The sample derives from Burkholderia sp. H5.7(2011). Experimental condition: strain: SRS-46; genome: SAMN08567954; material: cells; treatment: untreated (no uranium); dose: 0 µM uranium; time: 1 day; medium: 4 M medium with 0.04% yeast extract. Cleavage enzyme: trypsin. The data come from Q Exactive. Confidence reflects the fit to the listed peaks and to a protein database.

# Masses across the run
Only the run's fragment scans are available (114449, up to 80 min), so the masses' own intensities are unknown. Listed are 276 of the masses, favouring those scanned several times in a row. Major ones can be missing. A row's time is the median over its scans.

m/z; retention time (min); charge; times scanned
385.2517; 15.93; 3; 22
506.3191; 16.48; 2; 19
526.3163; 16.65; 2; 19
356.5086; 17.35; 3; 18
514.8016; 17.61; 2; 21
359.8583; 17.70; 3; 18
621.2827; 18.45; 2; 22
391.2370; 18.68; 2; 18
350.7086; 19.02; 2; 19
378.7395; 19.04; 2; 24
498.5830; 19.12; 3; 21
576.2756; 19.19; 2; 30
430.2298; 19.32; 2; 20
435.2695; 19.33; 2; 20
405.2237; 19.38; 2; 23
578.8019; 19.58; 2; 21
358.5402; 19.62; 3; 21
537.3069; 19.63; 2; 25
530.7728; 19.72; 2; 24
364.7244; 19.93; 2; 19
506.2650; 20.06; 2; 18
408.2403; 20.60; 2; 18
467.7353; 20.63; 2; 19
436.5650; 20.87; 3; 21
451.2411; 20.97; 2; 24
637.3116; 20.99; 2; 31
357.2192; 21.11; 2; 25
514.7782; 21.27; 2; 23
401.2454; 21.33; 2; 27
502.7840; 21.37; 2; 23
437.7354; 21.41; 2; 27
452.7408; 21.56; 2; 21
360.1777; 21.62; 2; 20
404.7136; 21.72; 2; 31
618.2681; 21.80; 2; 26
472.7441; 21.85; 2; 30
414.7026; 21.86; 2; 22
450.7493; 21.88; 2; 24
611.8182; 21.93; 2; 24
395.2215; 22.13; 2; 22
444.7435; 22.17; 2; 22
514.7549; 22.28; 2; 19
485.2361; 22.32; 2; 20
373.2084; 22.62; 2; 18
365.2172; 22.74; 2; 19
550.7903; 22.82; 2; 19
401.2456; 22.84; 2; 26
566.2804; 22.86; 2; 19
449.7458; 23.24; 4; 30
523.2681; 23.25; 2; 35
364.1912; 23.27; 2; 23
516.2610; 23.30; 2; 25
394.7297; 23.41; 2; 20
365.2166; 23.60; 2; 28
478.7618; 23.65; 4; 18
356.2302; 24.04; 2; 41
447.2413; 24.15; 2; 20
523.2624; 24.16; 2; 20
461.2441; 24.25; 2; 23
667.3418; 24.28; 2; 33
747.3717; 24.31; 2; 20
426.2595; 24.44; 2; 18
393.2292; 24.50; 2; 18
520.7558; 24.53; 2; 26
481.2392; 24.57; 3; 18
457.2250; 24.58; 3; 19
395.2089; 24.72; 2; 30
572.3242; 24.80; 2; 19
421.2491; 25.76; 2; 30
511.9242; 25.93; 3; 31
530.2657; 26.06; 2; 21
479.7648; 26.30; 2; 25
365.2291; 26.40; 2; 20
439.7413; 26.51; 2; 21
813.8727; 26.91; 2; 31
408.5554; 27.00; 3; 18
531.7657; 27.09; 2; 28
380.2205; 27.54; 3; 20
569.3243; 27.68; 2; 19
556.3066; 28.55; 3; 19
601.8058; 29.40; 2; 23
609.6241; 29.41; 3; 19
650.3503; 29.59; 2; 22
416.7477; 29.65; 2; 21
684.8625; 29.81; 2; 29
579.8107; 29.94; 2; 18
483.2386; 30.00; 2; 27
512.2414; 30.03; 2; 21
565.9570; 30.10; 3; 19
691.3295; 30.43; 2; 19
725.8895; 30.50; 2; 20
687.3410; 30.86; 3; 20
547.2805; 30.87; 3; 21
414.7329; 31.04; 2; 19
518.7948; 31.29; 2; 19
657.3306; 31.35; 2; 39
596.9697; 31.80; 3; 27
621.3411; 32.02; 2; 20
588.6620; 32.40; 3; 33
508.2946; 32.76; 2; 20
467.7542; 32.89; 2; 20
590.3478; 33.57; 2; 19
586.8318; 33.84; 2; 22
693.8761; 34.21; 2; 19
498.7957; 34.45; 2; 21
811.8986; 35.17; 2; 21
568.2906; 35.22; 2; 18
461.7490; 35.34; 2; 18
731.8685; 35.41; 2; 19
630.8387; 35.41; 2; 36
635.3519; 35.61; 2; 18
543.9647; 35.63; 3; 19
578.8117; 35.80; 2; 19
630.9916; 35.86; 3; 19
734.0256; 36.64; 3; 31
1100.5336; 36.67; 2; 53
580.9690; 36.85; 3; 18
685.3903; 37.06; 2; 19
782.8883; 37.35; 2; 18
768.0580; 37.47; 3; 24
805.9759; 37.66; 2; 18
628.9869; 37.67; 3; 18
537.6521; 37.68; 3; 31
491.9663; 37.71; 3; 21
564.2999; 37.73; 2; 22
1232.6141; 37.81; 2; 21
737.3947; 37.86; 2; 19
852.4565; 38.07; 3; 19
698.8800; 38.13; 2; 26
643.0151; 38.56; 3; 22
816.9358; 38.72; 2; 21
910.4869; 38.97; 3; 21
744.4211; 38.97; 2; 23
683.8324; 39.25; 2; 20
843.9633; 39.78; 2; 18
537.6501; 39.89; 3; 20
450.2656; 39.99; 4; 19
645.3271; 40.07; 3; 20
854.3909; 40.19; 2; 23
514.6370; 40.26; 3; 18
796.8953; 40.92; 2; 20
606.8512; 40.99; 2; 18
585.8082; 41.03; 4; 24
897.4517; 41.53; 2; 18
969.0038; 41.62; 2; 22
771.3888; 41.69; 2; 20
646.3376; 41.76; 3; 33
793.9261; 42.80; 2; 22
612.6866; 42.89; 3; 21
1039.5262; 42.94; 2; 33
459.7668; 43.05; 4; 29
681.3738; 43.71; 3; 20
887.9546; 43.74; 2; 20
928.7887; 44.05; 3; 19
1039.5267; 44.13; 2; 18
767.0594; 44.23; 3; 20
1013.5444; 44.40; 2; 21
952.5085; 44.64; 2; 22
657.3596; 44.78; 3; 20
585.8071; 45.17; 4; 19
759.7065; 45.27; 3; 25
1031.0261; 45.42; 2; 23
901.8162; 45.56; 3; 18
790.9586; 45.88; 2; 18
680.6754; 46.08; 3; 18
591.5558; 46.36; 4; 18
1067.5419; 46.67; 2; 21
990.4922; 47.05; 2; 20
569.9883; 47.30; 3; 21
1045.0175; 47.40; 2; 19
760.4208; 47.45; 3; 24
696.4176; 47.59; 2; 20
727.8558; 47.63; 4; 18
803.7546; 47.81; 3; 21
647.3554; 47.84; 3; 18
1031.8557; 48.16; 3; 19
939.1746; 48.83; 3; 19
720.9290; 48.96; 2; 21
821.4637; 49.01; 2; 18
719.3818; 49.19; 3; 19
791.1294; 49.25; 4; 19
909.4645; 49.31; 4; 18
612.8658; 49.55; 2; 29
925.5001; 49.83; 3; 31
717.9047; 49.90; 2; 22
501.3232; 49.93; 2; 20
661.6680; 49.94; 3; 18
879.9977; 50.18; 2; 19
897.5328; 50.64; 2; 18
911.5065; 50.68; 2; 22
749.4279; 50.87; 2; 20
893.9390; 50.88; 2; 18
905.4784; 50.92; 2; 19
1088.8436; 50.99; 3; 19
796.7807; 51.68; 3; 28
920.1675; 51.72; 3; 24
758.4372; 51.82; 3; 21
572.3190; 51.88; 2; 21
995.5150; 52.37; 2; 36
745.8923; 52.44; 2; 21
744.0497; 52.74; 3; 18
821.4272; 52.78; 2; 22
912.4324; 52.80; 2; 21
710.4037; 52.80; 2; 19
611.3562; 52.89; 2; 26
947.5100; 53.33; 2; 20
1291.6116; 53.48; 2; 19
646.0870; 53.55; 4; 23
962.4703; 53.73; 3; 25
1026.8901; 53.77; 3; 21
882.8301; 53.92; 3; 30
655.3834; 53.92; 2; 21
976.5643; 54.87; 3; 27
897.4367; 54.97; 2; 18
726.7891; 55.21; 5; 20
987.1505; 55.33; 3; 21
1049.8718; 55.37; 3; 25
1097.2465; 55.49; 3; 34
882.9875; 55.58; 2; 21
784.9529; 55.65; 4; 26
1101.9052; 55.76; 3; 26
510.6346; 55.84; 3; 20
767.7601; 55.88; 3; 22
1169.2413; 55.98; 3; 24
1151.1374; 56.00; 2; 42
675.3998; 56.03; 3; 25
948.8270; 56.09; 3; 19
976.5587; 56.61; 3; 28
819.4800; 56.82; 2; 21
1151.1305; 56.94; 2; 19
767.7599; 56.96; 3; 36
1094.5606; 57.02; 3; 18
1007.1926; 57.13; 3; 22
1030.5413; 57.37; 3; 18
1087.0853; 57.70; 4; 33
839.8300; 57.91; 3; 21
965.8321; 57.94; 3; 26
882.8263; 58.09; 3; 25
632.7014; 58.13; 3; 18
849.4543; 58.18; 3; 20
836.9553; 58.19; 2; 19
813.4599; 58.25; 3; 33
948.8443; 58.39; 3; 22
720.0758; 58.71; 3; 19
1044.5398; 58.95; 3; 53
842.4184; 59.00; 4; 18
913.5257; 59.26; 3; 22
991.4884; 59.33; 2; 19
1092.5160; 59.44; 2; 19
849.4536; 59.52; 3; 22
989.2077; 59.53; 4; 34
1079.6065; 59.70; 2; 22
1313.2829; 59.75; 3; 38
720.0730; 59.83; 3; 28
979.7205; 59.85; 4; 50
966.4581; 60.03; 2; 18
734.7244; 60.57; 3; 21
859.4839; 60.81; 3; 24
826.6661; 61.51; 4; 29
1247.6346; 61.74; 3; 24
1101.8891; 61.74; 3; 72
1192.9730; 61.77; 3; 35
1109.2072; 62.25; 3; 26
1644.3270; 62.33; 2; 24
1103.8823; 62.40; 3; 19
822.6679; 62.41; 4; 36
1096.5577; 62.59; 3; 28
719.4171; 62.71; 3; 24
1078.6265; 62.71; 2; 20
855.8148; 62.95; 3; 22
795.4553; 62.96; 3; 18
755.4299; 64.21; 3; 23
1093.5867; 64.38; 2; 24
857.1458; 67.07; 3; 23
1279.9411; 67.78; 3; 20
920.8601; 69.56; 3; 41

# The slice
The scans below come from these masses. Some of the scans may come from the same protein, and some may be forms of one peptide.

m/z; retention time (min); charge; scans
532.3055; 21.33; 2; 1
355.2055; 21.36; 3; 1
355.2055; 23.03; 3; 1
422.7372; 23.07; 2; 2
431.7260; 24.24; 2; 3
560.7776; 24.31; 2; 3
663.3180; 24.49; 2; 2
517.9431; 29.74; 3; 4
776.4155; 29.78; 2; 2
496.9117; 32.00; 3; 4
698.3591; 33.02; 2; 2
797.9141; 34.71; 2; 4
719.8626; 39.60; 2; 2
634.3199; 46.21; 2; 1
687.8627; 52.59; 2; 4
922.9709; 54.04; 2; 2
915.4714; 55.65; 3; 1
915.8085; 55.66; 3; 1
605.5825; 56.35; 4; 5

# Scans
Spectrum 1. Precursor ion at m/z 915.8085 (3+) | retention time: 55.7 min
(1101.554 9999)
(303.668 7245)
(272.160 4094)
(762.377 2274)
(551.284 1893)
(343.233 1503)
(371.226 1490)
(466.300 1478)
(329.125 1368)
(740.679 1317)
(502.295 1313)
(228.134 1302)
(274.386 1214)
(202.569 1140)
Interpretation: TLGVILPC[+57.0215]ALNFGTDAPELMEVQAGK at M+1
Chance of being right: 0.55
From: Pyrimidine/purine nucleoside phosphorylase (ppnP, A0A081VA81, Burkholderia cepacia), if the peptide is right
Ion assignments:
ion	m/z
int. LN	228.134
b3	272.160
int. PC[+57.0215]A	329.125
a4	343.233
b4	371.226
b5-H2O	466.300
y5	502.295
y10^2	551.284
y7	762.377
y10	1101.554

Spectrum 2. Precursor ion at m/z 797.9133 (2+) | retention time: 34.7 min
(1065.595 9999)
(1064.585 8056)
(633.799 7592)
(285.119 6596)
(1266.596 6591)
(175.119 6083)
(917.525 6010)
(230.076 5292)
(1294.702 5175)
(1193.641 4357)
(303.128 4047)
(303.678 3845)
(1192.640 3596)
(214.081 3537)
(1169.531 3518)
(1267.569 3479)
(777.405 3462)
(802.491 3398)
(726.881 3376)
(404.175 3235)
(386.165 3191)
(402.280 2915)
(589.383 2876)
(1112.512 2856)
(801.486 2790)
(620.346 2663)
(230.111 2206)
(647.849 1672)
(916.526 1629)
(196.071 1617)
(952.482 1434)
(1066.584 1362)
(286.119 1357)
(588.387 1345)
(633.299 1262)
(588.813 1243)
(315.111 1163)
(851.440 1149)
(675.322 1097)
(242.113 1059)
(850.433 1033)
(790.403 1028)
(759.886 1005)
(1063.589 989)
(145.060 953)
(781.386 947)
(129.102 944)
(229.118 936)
Interpretation: [+43.0058]-TSATQFDNVSVVKR
Chance of being right: 0.90
From: Pyrimidine/purine nucleoside phosphorylase (ppnP, A0A081VA81, Burkholderia cepacia)
Ion assignments:
ion	m/z
b1	145.060
y1	175.119
b2-H2O	214.081
b3-H2O	285.119
b3	303.128
b4-H2O	386.165
y3	402.280
b4	404.175
y5	588.387
y7	801.486
y8	916.526
y9	1063.589

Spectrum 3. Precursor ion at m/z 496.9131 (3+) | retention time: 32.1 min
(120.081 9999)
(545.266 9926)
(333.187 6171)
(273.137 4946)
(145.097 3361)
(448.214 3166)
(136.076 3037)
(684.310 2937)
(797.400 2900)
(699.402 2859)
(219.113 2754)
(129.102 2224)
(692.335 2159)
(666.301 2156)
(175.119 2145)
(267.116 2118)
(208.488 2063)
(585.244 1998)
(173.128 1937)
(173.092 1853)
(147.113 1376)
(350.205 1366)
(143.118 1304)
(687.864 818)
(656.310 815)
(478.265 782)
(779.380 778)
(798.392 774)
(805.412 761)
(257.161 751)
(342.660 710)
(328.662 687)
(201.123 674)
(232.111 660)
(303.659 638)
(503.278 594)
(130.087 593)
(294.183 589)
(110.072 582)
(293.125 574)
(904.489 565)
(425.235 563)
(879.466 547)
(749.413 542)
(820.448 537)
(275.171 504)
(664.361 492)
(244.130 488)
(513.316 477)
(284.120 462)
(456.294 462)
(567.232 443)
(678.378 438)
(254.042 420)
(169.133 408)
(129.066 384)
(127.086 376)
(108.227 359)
Interpretation: C[+57.0215]VSHTVLFPDGTR
Chance of being right: 0.99
From: Pyrimidine/purine nucleoside phosphorylase (ppnP, A0A081VA81, Burkholderia cepacia)
Ion assignments:
ion	m/z
imm H	110.072
imm F	120.081
int. TV-CO	173.128
y1	175.119
int. TV	201.123
a2	232.111
y5^2	273.137
b5-H2O^2	284.120
b5^2	293.125
y3	333.187
b6^2	342.660
y4	448.214
y5	545.266
b5-H2O	567.232
b5	585.244
b6-H2O	666.301
b6	684.310
y6	692.335
b7-H2O	779.380
b7	797.400
y7	805.412
y8	904.489

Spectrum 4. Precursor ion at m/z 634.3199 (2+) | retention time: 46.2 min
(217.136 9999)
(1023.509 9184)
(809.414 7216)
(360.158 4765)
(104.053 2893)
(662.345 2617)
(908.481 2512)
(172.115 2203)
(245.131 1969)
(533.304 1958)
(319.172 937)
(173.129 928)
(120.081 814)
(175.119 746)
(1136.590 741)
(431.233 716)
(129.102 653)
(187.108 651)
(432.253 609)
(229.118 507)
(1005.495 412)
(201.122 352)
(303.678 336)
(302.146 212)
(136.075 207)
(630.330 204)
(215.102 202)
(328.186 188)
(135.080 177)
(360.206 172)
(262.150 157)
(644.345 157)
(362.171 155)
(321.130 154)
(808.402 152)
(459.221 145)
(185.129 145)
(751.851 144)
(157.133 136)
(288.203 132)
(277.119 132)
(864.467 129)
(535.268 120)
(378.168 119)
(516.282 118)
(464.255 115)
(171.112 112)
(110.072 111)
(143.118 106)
Interpretation: MIDVFQ[+0.9840]TIGSR
Chance of being right: 0.99
From: Uncharacterized protein (WS90_12290, A0A124RS64, Burkholderia cepacia)
Ion assignments:
ion	m/z
imm M	104.053
imm F	120.081
int. IG-CO	143.118
int. IG	171.112
y1	175.119
int. DV-CO	187.108
int. ID-CO	201.122
int. DV	215.102
a2	217.136
int. ID	229.118
b2	245.131
y2	262.150
int. FQ[+0.9840]	277.119
y3-NH3	302.146
y3	319.172
int. IDV	328.186
b3	360.158
int. DVF	362.171
a4	431.233
y4	432.253
b4	459.221
y5	533.304
y6	662.345
y7	809.414
y8	908.481
y9-H2O	1005.495
y9	1023.509
y10	1136.590

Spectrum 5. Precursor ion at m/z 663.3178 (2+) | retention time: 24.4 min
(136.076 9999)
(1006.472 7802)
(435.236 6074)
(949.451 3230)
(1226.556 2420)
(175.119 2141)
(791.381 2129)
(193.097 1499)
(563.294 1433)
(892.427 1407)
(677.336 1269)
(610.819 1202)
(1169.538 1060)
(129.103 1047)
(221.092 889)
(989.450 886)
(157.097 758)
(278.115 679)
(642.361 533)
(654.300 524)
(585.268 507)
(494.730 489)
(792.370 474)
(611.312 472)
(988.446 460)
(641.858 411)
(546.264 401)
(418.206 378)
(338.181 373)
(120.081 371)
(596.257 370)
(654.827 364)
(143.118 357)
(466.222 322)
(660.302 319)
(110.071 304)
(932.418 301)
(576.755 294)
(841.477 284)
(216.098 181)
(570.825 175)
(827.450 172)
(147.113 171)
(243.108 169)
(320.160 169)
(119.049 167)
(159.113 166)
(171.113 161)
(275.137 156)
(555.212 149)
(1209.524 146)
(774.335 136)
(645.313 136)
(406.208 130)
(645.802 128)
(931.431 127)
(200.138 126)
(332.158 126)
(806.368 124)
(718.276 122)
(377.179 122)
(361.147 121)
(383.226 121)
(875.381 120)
Interpretation: VGYGGTNNQPYR
Chance of being right: 0.99
From: peptidoglycan lytic exotransglycosylase (DF015_19900, A0AB74D3Q2, Burkholderia ubonensis)
Ion assignments:
ion	m/z
a2	129.103
imm Y	136.076
b2	157.097
y1	175.119
int. GY-CO	193.097
int. TN	216.098
int. GY	221.092
int. NQ	243.108
int. GYG	278.115
b3	320.160
y2	338.181
b4	377.179
y3-NH3	418.206
y3	435.236
y8-H2O^2	466.222
y9-H2O^2	494.730
y4-NH3	546.264
y4	563.294
y10-NH3^2	576.755
y10^2	585.268
y5	677.336
y6	791.381
y7	892.427
y8-H2O	931.431
y8-NH3	932.418
y8	949.451
b10	988.446
y9-NH3	989.450
y9	1006.472
y10	1169.538
y11-NH3	1209.524
y11	1226.556

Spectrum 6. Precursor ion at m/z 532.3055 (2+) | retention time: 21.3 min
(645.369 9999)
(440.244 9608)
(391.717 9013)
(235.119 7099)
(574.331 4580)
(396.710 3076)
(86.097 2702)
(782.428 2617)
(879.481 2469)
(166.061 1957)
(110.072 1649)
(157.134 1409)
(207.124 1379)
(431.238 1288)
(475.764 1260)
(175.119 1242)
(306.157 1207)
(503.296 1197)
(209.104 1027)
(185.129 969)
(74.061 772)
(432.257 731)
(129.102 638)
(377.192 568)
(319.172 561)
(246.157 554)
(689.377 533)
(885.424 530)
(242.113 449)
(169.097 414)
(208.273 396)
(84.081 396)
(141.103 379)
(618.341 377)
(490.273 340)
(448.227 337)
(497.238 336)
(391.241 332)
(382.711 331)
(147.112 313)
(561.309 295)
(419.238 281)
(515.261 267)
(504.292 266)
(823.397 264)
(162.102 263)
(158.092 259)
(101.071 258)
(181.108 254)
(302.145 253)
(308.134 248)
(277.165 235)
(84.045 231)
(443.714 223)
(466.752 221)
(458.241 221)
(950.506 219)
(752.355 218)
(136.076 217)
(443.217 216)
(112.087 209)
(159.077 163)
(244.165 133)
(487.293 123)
Interpretation: IAPHAAALGSR
Chance of being right: 0.99
From: Putative glutamate--cysteine ligase 2 (ybdK, A0AA89CMV3, Burkholderia cepacia)
Ion assignments:
ion	m/z
imm L/I	86.097
imm H	110.072
imm R-NH3	112.087
int. AP-CO	141.103
a2	157.134
y1-NH3	158.092
int. AP	169.097
y1	175.119
int. HA-CO	181.108
b2	185.129
int. PH-CO	207.124
int. HA	209.104
int. PH	235.119
y3-NH3	302.145
int. APH	306.157
y3	319.172
int. APHA	377.192
y8-H2O^2	382.711
y8^2	391.717
b4	419.238
y9-H2O^2	431.238
y4	432.257
y9^2	440.244
y10^2	475.764
b5	490.273
y5	503.296
b6	561.309
y6	574.331
y7	645.369
y8	782.428
y9	879.481

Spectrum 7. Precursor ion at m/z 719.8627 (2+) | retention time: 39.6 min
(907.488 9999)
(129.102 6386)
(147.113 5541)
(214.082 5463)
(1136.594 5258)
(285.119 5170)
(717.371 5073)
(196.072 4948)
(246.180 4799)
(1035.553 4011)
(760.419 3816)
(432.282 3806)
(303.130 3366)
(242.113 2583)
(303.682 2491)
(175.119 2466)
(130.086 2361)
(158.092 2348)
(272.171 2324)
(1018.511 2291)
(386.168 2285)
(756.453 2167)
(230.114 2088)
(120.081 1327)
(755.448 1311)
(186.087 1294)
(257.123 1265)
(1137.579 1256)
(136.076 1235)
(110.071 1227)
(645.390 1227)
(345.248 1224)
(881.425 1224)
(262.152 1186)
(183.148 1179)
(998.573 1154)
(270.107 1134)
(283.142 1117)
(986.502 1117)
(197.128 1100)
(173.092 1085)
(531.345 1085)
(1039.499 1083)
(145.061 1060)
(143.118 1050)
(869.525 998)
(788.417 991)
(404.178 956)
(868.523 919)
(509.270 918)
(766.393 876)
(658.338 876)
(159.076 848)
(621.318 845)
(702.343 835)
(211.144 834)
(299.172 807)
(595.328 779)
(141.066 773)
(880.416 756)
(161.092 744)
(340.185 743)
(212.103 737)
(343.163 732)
Against scan 2, the neutral mass is about 156.10 Da lighter. Shared peaks include that scan's b1, b3 and b4. Shifted by that mass: scan 2's y3 to 246.180 (y2 here), y5 to 432.282 (y4 here), y7 to 645.390 (y6 here), y8 to 760.419 (y7 here), y9 to 907.488 (y8 here).
Interpretation: [+43.0058]-TSATQFDNVSVVK
Chance of being right: 0.90
From: Pyrimidine/purine nucleoside phosphorylase (ppnP, A0A081VA81, Burkholderia cepacia)
Ion assignments:
ion	m/z
imm F	120.081
y1-H2O	129.102
y1-NH3	130.086
int. SA-H2O	141.066
b1	145.061
y1	147.113
int. SA	159.076
int. AT	173.092
int. TQ-H2O	212.103
b2-H2O	214.082
int. TQ	230.114
y2	246.180
b3-H2O	285.119
b3	303.130
y3	345.248
b4-H2O	386.168
b4	404.178
y4	432.282
y9-H2O^2	509.270
y5	531.345
y6	645.390
y7	760.419
y8	907.488
y9-NH3	1018.511
y9	1035.553
y10	1136.594

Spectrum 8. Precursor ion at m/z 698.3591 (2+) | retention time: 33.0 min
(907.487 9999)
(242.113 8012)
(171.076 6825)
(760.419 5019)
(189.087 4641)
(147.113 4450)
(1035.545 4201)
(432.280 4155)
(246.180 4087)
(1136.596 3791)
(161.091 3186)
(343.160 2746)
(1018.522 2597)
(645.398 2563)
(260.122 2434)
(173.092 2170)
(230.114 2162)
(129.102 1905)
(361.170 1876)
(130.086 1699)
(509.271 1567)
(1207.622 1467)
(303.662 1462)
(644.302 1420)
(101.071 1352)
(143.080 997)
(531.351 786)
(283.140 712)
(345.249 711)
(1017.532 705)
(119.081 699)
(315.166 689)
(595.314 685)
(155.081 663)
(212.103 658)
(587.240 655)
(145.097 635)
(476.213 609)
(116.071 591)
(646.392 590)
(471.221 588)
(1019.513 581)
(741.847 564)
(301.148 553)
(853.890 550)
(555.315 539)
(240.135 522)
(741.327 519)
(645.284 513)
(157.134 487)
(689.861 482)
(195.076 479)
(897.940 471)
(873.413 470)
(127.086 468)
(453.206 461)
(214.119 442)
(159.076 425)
Compared with scan 7, the neutral mass is about 43.01 Da lighter. The peaks in common include that scan's y3, y4, y5, y6, y7, y8, y9 and y10. Moved by the same mass: that scan's b3 to 260.122, b4 to 361.170.
Interpretation: TSATQFDNVSVVK
Chance of being right: 0.99
From: Pyrimidine/purine nucleoside phosphorylase (ppnP, A0A081VA81, Burkholderia cepacia)
Ion assignments:
ion	m/z
imm Q	101.071
y1-H2O	129.102
y1-NH3	130.086
int. AT-CO	145.097
y1	147.113
int. AT-H2O	155.081
int. SA	159.076
a2	161.091
b2-H2O	171.076
int. AT	173.092
b2	189.087
int. TQ-H2O	212.103
int. NV	214.119
int. TQ	230.114
b3-H2O	242.113
y2	246.180
b3	260.122
int. ATQ-H2O	283.140
int. ATQ	301.148
b4-H2O	343.160
y3	345.249
b4	361.170
y4	432.280
b5-H2O	471.221
int. FDNV	476.213
y9-H2O^2	509.271
y5	531.351
y11-H2O^2	595.314
y6	645.398
y7	760.419
y8	907.487
y9-H2O	1017.532
y9-NH3	1018.522
y9	1035.545
y10	1136.596
y11	1207.622

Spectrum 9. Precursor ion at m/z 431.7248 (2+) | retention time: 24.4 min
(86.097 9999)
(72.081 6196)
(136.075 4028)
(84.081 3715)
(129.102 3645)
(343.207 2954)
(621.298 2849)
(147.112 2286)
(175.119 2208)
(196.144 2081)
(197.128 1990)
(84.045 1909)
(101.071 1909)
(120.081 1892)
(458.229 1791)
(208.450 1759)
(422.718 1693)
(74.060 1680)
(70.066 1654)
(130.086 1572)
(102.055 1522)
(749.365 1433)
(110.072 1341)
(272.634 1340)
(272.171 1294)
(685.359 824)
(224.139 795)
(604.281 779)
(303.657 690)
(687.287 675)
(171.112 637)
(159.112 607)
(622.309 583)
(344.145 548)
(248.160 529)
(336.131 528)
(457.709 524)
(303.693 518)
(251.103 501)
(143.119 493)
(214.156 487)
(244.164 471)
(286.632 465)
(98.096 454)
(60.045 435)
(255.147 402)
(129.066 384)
Interpretation: QIYDAPR
Chance of being right: 0.95
From: Putative glutamate--cysteine ligase 2 (ybdK, A0AA89CMV3, Burkholderia cepacia)
Ion assignments:
ion	m/z
imm P	70.066
imm Q-NH3	84.045
imm L/I	86.097
a1	101.071
imm Y	136.075
y1	175.119
a2	214.156
b2-H2O	224.139
y2-NH3	255.147
y2	272.171
y3	343.207
parent-H2O^2	422.718
y4	458.229
y5	621.298

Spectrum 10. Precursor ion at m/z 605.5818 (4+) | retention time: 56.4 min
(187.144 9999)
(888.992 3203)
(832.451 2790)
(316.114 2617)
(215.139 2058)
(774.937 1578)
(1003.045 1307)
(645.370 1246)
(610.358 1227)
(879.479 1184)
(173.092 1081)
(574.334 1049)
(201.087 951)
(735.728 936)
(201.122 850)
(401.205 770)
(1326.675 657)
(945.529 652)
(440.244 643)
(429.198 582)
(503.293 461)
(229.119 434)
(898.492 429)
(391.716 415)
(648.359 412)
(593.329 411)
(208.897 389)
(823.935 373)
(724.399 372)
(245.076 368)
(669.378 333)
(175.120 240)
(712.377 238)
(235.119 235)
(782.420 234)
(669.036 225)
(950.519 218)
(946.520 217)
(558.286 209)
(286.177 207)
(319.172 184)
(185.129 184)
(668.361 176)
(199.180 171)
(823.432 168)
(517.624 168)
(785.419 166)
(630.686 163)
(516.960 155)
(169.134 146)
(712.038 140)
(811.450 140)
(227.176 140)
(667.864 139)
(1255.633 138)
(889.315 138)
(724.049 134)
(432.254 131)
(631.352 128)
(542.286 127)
Relative to scan 6, this peptide measures about 1355.70 Da heavier. Shared peaks include that scan's y4, y5, y6, y7, y8, y8^2, y9 and y9^2.
Interpretation: TIAEDILDTLDRIAPHAAALGSR
Chance of being right: 0.99
From: Putative glutamate--cysteine ligase 2 (ybdK, A0AA89CMV3, Burkholderia cepacia)
Ion assignments:
ion	m/z
int. AE-CO	173.092
y1	175.120
int. IA	185.129
a2	187.144
int. IL-CO	199.180
int. AE	201.087
int. DI-CO	201.122
b2	215.139
int. IL	227.176
int. DI	229.119
int. PH	235.119
int. ED	245.076
b3	286.177
int. AED	316.114
y3	319.172
y8^2	391.716
int. IAED	429.198
y4	432.254
y9^2	440.244
y5	503.293
y15^3	516.960
y6	574.334
y12^2	610.358
y18^3	630.686
y7	645.370
y13^2	667.864
y13^2 isotope	668.361
y19^3	669.036
y20^3	712.038
y20^3 isotope	712.377
y14^2	724.399
y21^3	735.728
y15^2	774.937
y8	782.420
y16-H2O^2	823.432
y16-NH3^2	823.935
y16^2	832.451
y9	879.479
y17^2	888.992
y18^2	945.529
y10	950.519
y19^2	1003.045

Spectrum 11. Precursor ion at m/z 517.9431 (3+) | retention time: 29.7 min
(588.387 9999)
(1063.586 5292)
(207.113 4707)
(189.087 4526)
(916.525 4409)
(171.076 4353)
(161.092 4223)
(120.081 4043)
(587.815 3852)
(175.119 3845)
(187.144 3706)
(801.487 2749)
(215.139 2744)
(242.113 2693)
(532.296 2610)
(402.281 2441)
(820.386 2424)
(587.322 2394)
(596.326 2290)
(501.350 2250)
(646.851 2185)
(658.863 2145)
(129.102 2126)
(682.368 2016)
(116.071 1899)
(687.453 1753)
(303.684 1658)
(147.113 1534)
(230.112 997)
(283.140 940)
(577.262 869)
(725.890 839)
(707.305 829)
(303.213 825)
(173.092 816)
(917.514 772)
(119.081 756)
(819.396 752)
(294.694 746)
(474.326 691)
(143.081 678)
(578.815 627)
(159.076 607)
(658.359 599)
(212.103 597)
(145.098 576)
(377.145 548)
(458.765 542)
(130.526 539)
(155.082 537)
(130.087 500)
Compared with scan 2, this peptide measures about 43.00 Da lighter. Shared peaks include scan 2's y1, y3, y5, y7, y8 and y9.
Interpretation: TSATQFDNVSVVKR
Chance of being right: 0.99
From: Pyrimidine/purine nucleoside phosphorylase (ppnP, A0A081VA81, Burkholderia cepacia)
Ion assignments:
ion	m/z
imm F	120.081
int. AT-CO	145.098
int. AT-H2O	155.082
int. SA	159.076
a2	161.092
b2-H2O	171.076
int. AT	173.092
y1	175.119
b2	189.087
int. TQ-H2O	212.103
int. TQ	230.112
b3-H2O	242.113
y5^2	294.694
y2	303.213
int. FDN	377.145
y3	402.281
y8^2	458.765
y4	501.350
y9^2	532.296
y10-H2O^2	587.322
y10-NH3^2	587.815
y5	588.387
y10^2	596.326
y11^2	646.851
y12^2	682.368
y6	687.453
y13^2	725.890
y7	801.487
y8	916.525
y9	1063.586

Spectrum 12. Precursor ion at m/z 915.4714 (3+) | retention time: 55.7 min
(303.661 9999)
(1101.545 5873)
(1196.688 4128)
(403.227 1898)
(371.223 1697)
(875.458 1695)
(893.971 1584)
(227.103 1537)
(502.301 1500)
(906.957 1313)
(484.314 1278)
Interpretation: TLGVILPC[+57.0215]ALNFGTDAPELMEVQAGK
Chance of being right: 0.60
From: Pyrimidine/purine nucleoside phosphorylase (ppnP, A0A081VA81, Burkholderia cepacia), if the peptide is right
Ion assignments:
ion	m/z
int. PE	227.103
b4	371.223
y4	403.227
b5	484.314
y5	502.301
y8	875.458
y10	1101.545

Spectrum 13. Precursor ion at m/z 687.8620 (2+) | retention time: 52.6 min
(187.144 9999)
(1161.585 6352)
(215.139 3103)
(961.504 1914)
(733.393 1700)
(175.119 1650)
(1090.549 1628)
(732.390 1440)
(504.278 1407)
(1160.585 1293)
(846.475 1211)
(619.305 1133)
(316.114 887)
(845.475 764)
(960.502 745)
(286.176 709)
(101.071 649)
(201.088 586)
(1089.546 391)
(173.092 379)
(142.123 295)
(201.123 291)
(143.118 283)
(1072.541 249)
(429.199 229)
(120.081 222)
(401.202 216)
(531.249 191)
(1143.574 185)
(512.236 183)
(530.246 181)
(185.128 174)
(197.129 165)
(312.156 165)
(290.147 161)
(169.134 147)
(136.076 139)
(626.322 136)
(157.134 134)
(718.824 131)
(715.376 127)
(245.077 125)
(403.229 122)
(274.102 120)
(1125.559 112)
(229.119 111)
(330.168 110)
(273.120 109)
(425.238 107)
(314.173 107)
Relative to scan 10, the neutral mass is about 1044.59 Da lighter. Recurring here: scan 10's b2, b3 and y1.
Interpretation: TIAEDILDTLDR
Chance of being right: 0.99
From: Putative glutamate--cysteine ligase 2 (ybdK, A0AA89CMV3, Burkholderia cepacia)
Ion assignments:
ion	m/z
int. IA-CO	157.134
int. AE-CO	173.092
y1	175.119
int. IA	185.128
a2	187.144
b2-H2O	197.129
int. AE	201.088
int. DI-CO	201.123
b2	215.139
int. DI	229.119
int. ED	245.077
y2-NH3	273.120
b3	286.176
y2	290.147
int. LDT-H2O	312.156
int. IAE	314.173
int. AED	316.114
int. LDT	330.168
y3	403.229
int. IAED	429.199
y4	504.278
b5-H2O	512.236
b5	530.246
y5	619.305
y6	732.390
y7	845.475
y8	960.502
y9	1089.546
y10	1160.585

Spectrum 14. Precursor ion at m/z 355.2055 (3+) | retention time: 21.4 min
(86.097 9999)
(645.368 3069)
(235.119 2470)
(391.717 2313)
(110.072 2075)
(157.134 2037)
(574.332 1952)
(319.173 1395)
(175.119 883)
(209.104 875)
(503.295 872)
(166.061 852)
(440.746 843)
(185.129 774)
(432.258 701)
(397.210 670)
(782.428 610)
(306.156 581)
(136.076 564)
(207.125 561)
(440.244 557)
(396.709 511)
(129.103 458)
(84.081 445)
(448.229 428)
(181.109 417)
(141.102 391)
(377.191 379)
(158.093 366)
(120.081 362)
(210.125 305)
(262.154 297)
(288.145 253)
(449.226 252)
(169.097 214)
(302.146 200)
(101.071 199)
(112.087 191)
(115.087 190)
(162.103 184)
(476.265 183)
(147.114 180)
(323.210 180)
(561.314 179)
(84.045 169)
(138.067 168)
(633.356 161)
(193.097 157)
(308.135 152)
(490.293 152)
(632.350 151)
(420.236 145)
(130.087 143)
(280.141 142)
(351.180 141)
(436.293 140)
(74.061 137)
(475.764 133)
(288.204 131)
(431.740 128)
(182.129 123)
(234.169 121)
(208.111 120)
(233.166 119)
The same neutral mass as scan 6, at another charge and at about the same time. Recurring here: that scan's y4, y5, y6, y7, y8, y8^2, y9^2 and y10^2.
Interpretation: IAPHAAALGSR
Chance of being right: 0.99
From: Putative glutamate--cysteine ligase 2 (ybdK, A0AA89CMV3, Burkholderia cepacia)
Ion assignments:
ion	m/z
imm L/I	86.097
imm H	110.072
imm R-NH3	112.087
int. AP-CO	141.102
a2	157.134
y1-NH3	158.093
int. AP	169.097
y1	175.119
int. HA-CO	181.109
b2	185.129
int. PH-CO	207.125
int. HA	209.104
b4^2	210.125
int. PH	235.119
y2	262.154
int. HAA	280.141
y3-NH3	302.146
int. APH	306.156
y3	319.173
int. HAAA	351.180
int. APHA	377.191
y8^2	391.717
y4	432.258
y9^2	440.244
int. PHAAA	448.229
y10^2	475.764
y5	503.295
b6	561.314
y6	574.332
b7	632.350
y7	645.368
y8	782.428

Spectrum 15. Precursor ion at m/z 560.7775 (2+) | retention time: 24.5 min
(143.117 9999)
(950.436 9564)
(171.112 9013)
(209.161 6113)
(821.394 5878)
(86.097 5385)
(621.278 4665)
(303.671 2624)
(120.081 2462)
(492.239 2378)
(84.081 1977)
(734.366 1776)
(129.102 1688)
Interpretation: AVESLETSER
Chance of being right: 0.99
From: Dehydrogenase (WK53_20150, A0AAW3N2Y8, Burkholderia ubonensis)
Ion assignments:
ion	m/z
imm L/I	86.097
a2	143.117
b2	171.112
y4	492.239
y5	621.278
y6	734.366
y7	821.394
y8	950.436

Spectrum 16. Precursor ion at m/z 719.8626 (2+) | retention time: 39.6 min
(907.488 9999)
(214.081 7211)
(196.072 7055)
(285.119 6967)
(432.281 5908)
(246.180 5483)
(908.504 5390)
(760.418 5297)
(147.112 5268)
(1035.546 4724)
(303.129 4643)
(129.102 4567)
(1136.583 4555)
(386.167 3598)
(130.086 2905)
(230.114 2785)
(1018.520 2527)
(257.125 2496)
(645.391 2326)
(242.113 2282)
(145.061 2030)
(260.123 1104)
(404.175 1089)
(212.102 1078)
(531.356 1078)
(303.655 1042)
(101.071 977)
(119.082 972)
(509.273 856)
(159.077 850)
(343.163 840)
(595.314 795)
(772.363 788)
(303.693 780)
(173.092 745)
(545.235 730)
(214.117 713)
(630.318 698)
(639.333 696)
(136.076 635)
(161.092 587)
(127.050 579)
Same precursor as scan 7 and at about the same time. Shared peaks include scan 7's y2, y4, y5, y6, y7, y8, y9 and y10.
Interpretation: [+43.0058]-TSATQFDNVSVVK
Chance of being right: 0.90
From: Pyrimidine/purine nucleoside phosphorylase (ppnP, A0A081VA81, Burkholderia cepacia)
Ion assignments:
ion	m/z
imm Q	101.071
y1-H2O	129.102
y1-NH3	130.086
b1	145.061
y1	147.112
int. SA	159.077
int. AT	173.092
int. TQ-H2O	212.102
b2-H2O	214.081
int. NV	214.117
int. TQ	230.114
int. SAT-H2O	242.113
y2	246.180
int. SAT	260.123
b3-H2O	285.119
b3	303.129
b4-H2O	386.167
b4	404.175
y4	432.281
y9-H2O^2	509.273
y5	531.356
y11-H2O^2	595.314
y6	645.391
y7	760.418
y8	907.488
y9-NH3	1018.520
y9	1035.546
y10	1136.583

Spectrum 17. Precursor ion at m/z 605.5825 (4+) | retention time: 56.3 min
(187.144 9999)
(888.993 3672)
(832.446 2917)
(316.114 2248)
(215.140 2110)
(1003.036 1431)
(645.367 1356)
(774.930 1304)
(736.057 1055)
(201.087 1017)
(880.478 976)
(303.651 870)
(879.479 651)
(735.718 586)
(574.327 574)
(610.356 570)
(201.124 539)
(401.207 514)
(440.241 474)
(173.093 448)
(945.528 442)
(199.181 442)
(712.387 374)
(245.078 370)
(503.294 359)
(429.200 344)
The same precursor as scan 10 and at about the same time. Recurring here: that scan's y9^2, y12^2, y15^2, y16^2, y17^2, y18^2, y19^2 and y21^3.
Interpretation: TIAEDILDTLDRIAPHAAALGSR
Chance of being right: 0.99
From: Putative glutamate--cysteine ligase 2 (ybdK, A0AA89CMV3, Burkholderia cepacia)
Ion assignments:
ion	m/z
int. AE-CO	173.093
a2	187.144
int. AE	201.087
b2	215.140
int. ED	245.078
int. AED	316.114
int. IAED	429.200
y9^2	440.241
y5	503.294
y6	574.327
y12^2	610.356
y7	645.367
y21^3	735.718
y21^3 isotope	736.057
y15^2	774.930
y16^2	832.446
y9	879.479
y17-NH3^2	880.478
y17^2	888.993
y18^2	945.528
y19^2	1003.036

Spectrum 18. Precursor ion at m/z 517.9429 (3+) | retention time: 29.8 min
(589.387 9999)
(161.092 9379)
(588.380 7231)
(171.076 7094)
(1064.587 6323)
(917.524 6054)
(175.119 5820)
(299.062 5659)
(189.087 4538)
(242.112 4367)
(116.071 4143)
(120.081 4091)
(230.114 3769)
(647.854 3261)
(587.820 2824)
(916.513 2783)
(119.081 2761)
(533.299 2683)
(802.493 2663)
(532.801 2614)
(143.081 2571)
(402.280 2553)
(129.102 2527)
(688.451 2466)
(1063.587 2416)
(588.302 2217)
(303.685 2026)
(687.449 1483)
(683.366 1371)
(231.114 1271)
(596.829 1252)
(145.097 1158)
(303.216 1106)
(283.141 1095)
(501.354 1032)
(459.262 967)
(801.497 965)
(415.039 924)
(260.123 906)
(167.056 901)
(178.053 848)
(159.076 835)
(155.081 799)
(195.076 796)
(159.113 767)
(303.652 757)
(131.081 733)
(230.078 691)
The same precursor as scan 11 and at about the same time. Recurring here: scan 11's y2, y3, y4, y5, y6, y7, y8 and y9.
Interpretation: TSATQFDNVSVVKR
Chance of being right: 0.99
From: Pyrimidine/purine nucleoside phosphorylase (ppnP, A0A081VA81, Burkholderia cepacia)
Ion assignments:
ion	m/z
imm F	120.081
int. SA-CO	131.081
int. SA	159.076
a2	161.092
b2-H2O	171.076
y1	175.119
b2	189.087
int. DN	230.078
int. TQ	230.114
b3-H2O	242.112
b3	260.123
y2	303.216
y3	402.280
y4	501.354
y10-NH3^2	587.820
y5	588.380
y6	687.449
y7	801.497
y8	916.513
y9	1063.587

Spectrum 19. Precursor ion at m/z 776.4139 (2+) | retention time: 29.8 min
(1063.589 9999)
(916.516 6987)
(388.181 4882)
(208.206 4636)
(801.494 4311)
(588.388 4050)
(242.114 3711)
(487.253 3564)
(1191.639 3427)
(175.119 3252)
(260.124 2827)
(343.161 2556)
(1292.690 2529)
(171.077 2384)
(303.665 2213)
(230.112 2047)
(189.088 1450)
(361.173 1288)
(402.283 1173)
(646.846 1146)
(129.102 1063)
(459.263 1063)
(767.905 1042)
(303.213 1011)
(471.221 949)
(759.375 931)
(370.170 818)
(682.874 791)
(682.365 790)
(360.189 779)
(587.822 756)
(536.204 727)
The same neutral mass as scan 11, in a different charge state and at about the same time. Recurring here: that scan's y2, y3, y5, y7, y8, y9, y11^2 and y12^2.
Interpretation: TSATQFDNVSVVKR
Chance of being right: 0.99
From: Pyrimidine/purine nucleoside phosphorylase (ppnP, A0A081VA81, Burkholderia cepacia)
Ion assignments:
ion	m/z
b2-H2O	171.077
y1	175.119
b2	189.088
int. TQ	230.112
b3-H2O	242.114
b3	260.124
y2	303.213
b4-H2O	343.161
b4	361.173
int. SATQ	388.181
y3	402.283
b5-H2O	471.221
y10-NH3^2	587.822
y5	588.388
y11^2	646.846
y12^2	682.365
parent-NH3^2	767.905
y7	801.494
y8	916.516
y9	1063.589
y10	1191.639
y11	1292.690

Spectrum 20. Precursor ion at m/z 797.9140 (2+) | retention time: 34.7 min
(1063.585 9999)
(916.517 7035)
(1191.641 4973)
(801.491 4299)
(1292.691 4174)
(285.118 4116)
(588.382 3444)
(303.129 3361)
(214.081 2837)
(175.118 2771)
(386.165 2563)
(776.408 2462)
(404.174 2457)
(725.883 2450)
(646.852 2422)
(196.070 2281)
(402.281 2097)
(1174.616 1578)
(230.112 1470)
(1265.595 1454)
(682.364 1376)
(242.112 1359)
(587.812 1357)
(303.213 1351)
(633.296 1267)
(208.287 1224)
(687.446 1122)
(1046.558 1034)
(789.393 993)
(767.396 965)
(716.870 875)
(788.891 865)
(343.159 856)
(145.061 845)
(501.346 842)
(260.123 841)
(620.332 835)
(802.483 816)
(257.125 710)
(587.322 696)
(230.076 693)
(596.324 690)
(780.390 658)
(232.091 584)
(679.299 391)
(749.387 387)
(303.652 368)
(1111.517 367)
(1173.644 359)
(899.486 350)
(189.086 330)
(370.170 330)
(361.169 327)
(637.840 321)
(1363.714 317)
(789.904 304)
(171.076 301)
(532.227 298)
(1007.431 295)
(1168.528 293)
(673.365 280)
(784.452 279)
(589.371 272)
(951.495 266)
Same precursor as scan 2 and at about the same time. Shared peaks include that scan's b3, b4, y1, y3, y5, y7, y8 and y9.
Interpretation: [+43.0058]-TSATQFDNVSVVKR
Chance of being right: 0.90
From: Pyrimidine/purine nucleoside phosphorylase (ppnP, A0A081VA81, Burkholderia cepacia)
Ion assignments:
ion	m/z
b1	145.061
y1	175.118
b2-H2O	214.081
int. DN	230.076
int. TQ	230.112
b2	232.091
int. SAT-H2O	242.112
int. SAT	260.123
b3-H2O	285.118
b3	303.129
y2	303.213
b4-H2O	386.165
y3	402.281
b4	404.174
y4	501.346
b5	532.227
y10-H2O^2	587.322
y10-NH3^2	587.812
y5	588.382
y10^2	596.324
y11-H2O^2	637.840
y11^2	646.852
y12-H2O^2	673.365
b6	679.299
y12^2	682.364
y6	687.446
y13-H2O^2	716.870
y13^2	725.883
y7-NH3	784.452
parent-NH3^2	789.393
y7	801.491
y8-NH3	899.486
y8	916.517
b9	1007.431
y9-NH3	1046.558
y9	1063.585
y10-H2O	1173.644
y10-NH3	1174.616
y10	1191.641
y11	1292.691
y12	1363.714

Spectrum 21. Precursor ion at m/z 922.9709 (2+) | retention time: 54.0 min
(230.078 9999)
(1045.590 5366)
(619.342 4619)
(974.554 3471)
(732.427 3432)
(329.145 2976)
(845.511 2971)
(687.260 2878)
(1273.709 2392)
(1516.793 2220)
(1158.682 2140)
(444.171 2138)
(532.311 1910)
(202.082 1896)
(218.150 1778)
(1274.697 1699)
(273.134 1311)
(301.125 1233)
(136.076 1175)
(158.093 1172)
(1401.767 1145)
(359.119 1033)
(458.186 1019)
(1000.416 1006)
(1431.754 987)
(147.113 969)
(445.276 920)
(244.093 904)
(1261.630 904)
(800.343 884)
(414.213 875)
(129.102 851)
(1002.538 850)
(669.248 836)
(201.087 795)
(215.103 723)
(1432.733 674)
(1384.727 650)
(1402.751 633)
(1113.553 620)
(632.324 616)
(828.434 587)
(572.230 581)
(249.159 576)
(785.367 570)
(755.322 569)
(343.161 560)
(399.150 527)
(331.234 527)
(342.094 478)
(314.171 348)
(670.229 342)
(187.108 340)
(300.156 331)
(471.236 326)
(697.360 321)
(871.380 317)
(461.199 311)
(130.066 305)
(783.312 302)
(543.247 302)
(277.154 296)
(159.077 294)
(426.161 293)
Interpretation: no reliable match

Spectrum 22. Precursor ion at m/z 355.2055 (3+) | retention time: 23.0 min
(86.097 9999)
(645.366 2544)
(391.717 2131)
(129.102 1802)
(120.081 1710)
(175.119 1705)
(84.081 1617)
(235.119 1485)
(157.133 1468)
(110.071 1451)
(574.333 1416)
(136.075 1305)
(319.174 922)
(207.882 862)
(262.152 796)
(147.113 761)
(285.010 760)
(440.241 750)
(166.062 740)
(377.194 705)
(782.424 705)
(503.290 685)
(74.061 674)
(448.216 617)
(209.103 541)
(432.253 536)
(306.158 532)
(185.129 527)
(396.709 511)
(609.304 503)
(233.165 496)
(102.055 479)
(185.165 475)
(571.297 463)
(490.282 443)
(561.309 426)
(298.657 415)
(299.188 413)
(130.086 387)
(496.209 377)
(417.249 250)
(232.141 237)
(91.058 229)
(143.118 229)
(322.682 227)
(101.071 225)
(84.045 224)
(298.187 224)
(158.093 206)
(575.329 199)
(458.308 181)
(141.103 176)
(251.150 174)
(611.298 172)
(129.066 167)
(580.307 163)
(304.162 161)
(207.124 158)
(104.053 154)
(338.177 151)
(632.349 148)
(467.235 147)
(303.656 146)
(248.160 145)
Same precursor as scan 14, but 2 min later. Recurring here: that scan's y3, y4, y5, y6, y7, y8, y8^2 and y9^2.
Interpretation: IAPHAAALGSR
Chance of being right: 0.99
From: Putative glutamate--cysteine ligase 2 (ybdK, A0AA89CMV3, Burkholderia cepacia)
Ion assignments:
ion	m/z
imm L/I	86.097
imm H	110.071
a2	157.133
y1-NH3	158.093
y1	175.119
b2	185.129
int. PH-CO	207.124
int. HA	209.103
int. PH	235.119
y2	262.152
int. APH	306.158
y3	319.174
int. APHA	377.194
y8^2	391.717
y4	432.253
y9^2	440.241
b5	490.282
y5	503.290
b6	561.309
y6	574.333
b7	632.349
y7	645.366
y8	782.424

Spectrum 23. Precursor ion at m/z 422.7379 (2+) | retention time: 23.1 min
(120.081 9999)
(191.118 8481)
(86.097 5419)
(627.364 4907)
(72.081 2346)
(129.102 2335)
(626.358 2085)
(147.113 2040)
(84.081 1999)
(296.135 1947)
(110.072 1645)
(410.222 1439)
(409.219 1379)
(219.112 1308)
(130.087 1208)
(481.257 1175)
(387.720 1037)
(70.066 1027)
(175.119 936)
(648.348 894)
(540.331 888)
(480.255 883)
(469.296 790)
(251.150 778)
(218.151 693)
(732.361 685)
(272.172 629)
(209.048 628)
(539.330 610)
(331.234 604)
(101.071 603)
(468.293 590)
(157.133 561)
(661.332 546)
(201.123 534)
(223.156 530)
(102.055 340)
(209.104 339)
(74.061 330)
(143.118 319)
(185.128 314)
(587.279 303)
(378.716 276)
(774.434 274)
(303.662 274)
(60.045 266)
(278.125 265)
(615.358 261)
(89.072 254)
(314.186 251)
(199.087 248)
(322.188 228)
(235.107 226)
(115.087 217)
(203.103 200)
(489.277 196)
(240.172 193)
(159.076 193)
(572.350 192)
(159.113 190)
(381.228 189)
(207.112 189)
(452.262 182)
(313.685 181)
Interpretation: AFSAHLAK
Chance of being right: 0.90
From: Uncharacterized protein (WS90_12290, A0A124RS64, Burkholderia cepacia)
Ion assignments:
ion	m/z
imm S	60.045
imm K-NH3	84.081
imm L/I	86.097
imm H	110.072
imm F	120.081
y1-H2O	129.102
y1-NH3	130.087
y1	147.113
int. LA-CO	157.133
int. SA	159.076
int. LA	185.128
a2	191.118
y2-NH3	201.123
int. FS-CO	207.112
int. AH	209.104
y2	218.151
b2	219.112
int. HL-CO	223.156
int. FS	235.107
int. HL	251.150
int. SAH-H2O	278.125
int. SAH	296.135
y6^2	313.685
int. AHL	322.188
y3	331.234
int. SAHL	409.219
y4	468.293
y5	539.330
y6	626.358

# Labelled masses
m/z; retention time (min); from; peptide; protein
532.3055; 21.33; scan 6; IAPHAAALGSR; ybdK
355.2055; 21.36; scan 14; IAPHAAALGSR; ybdK
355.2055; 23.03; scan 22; IAPHAAALGSR; ybdK
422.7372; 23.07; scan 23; AFSAHLAK; Uncharacterized protein (A0A124RS64)
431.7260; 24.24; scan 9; QIYDAPR; ybdK
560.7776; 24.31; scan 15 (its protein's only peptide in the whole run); AVESLETSER; Dehydrogenase (A0AAW3N2Y8) (rests on one peptide)
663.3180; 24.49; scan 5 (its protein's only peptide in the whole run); VGYGGTNNQPYR; peptidoglycan lytic exotransglycosylase (A0AB74D3Q2) (rests on one peptide)
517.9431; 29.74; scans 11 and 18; TSATQFDNVSVVKR; ppnP
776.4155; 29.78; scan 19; TSATQFDNVSVVKR; ppnP
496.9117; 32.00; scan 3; C[+57.0215]VSHTVLFPDGTR; ppnP
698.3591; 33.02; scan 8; TSATQFDNVSVVK; ppnP
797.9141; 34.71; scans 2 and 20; [+43.0058]-TSATQFDNVSVVKR; ppnP
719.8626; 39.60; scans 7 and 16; [+43.0058]-TSATQFDNVSVVK; ppnP
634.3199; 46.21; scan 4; MIDVFQ[+0.9840]TIGSR; Uncharacterized protein (A0A124RS64)
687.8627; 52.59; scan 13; TIAEDILDTLDR; ybdK
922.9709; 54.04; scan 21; not assigned; -
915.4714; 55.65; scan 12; TLGVILPC[+57.0215]ALNFGTDAPELMEVQAGK (uncertain); ppnP, if the peptide is right
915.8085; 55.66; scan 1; TLGVILPC[+57.0215]ALNFGTDAPELMEVQAGK at M+1 (uncertain); ppnP, if the peptide is right
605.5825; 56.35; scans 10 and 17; TIAEDILDTLDRIAPHAAALGSR; ybdK

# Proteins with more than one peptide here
- Scans 2, 3, 7, 8, 11, 16, 18, 19 and 20: 3 peptides of Pyrimidine/purine nucleoside phosphorylase (ppnP, A0A081VA81, Burkholderia cepacia). These scans cover residues 2-15 and 24-36 of its 106 residues. Scans 1 and 12 may belong here too.
- Scans 4 and 23: 2 peptides of Uncharacterized protein (WS90_12290, A0A124RS64, Burkholderia cepacia). These scans cover residues 1-19 of its 74 residues.
- Scans 6, 9, 10, 13, 14, 17 and 22: 4 peptides of Putative glutamate--cysteine ligase 2 (ybdK, A0AA89CMV3, Burkholderia cepacia). These scans cover residues 109-115 and 306-328 of its 371 residues.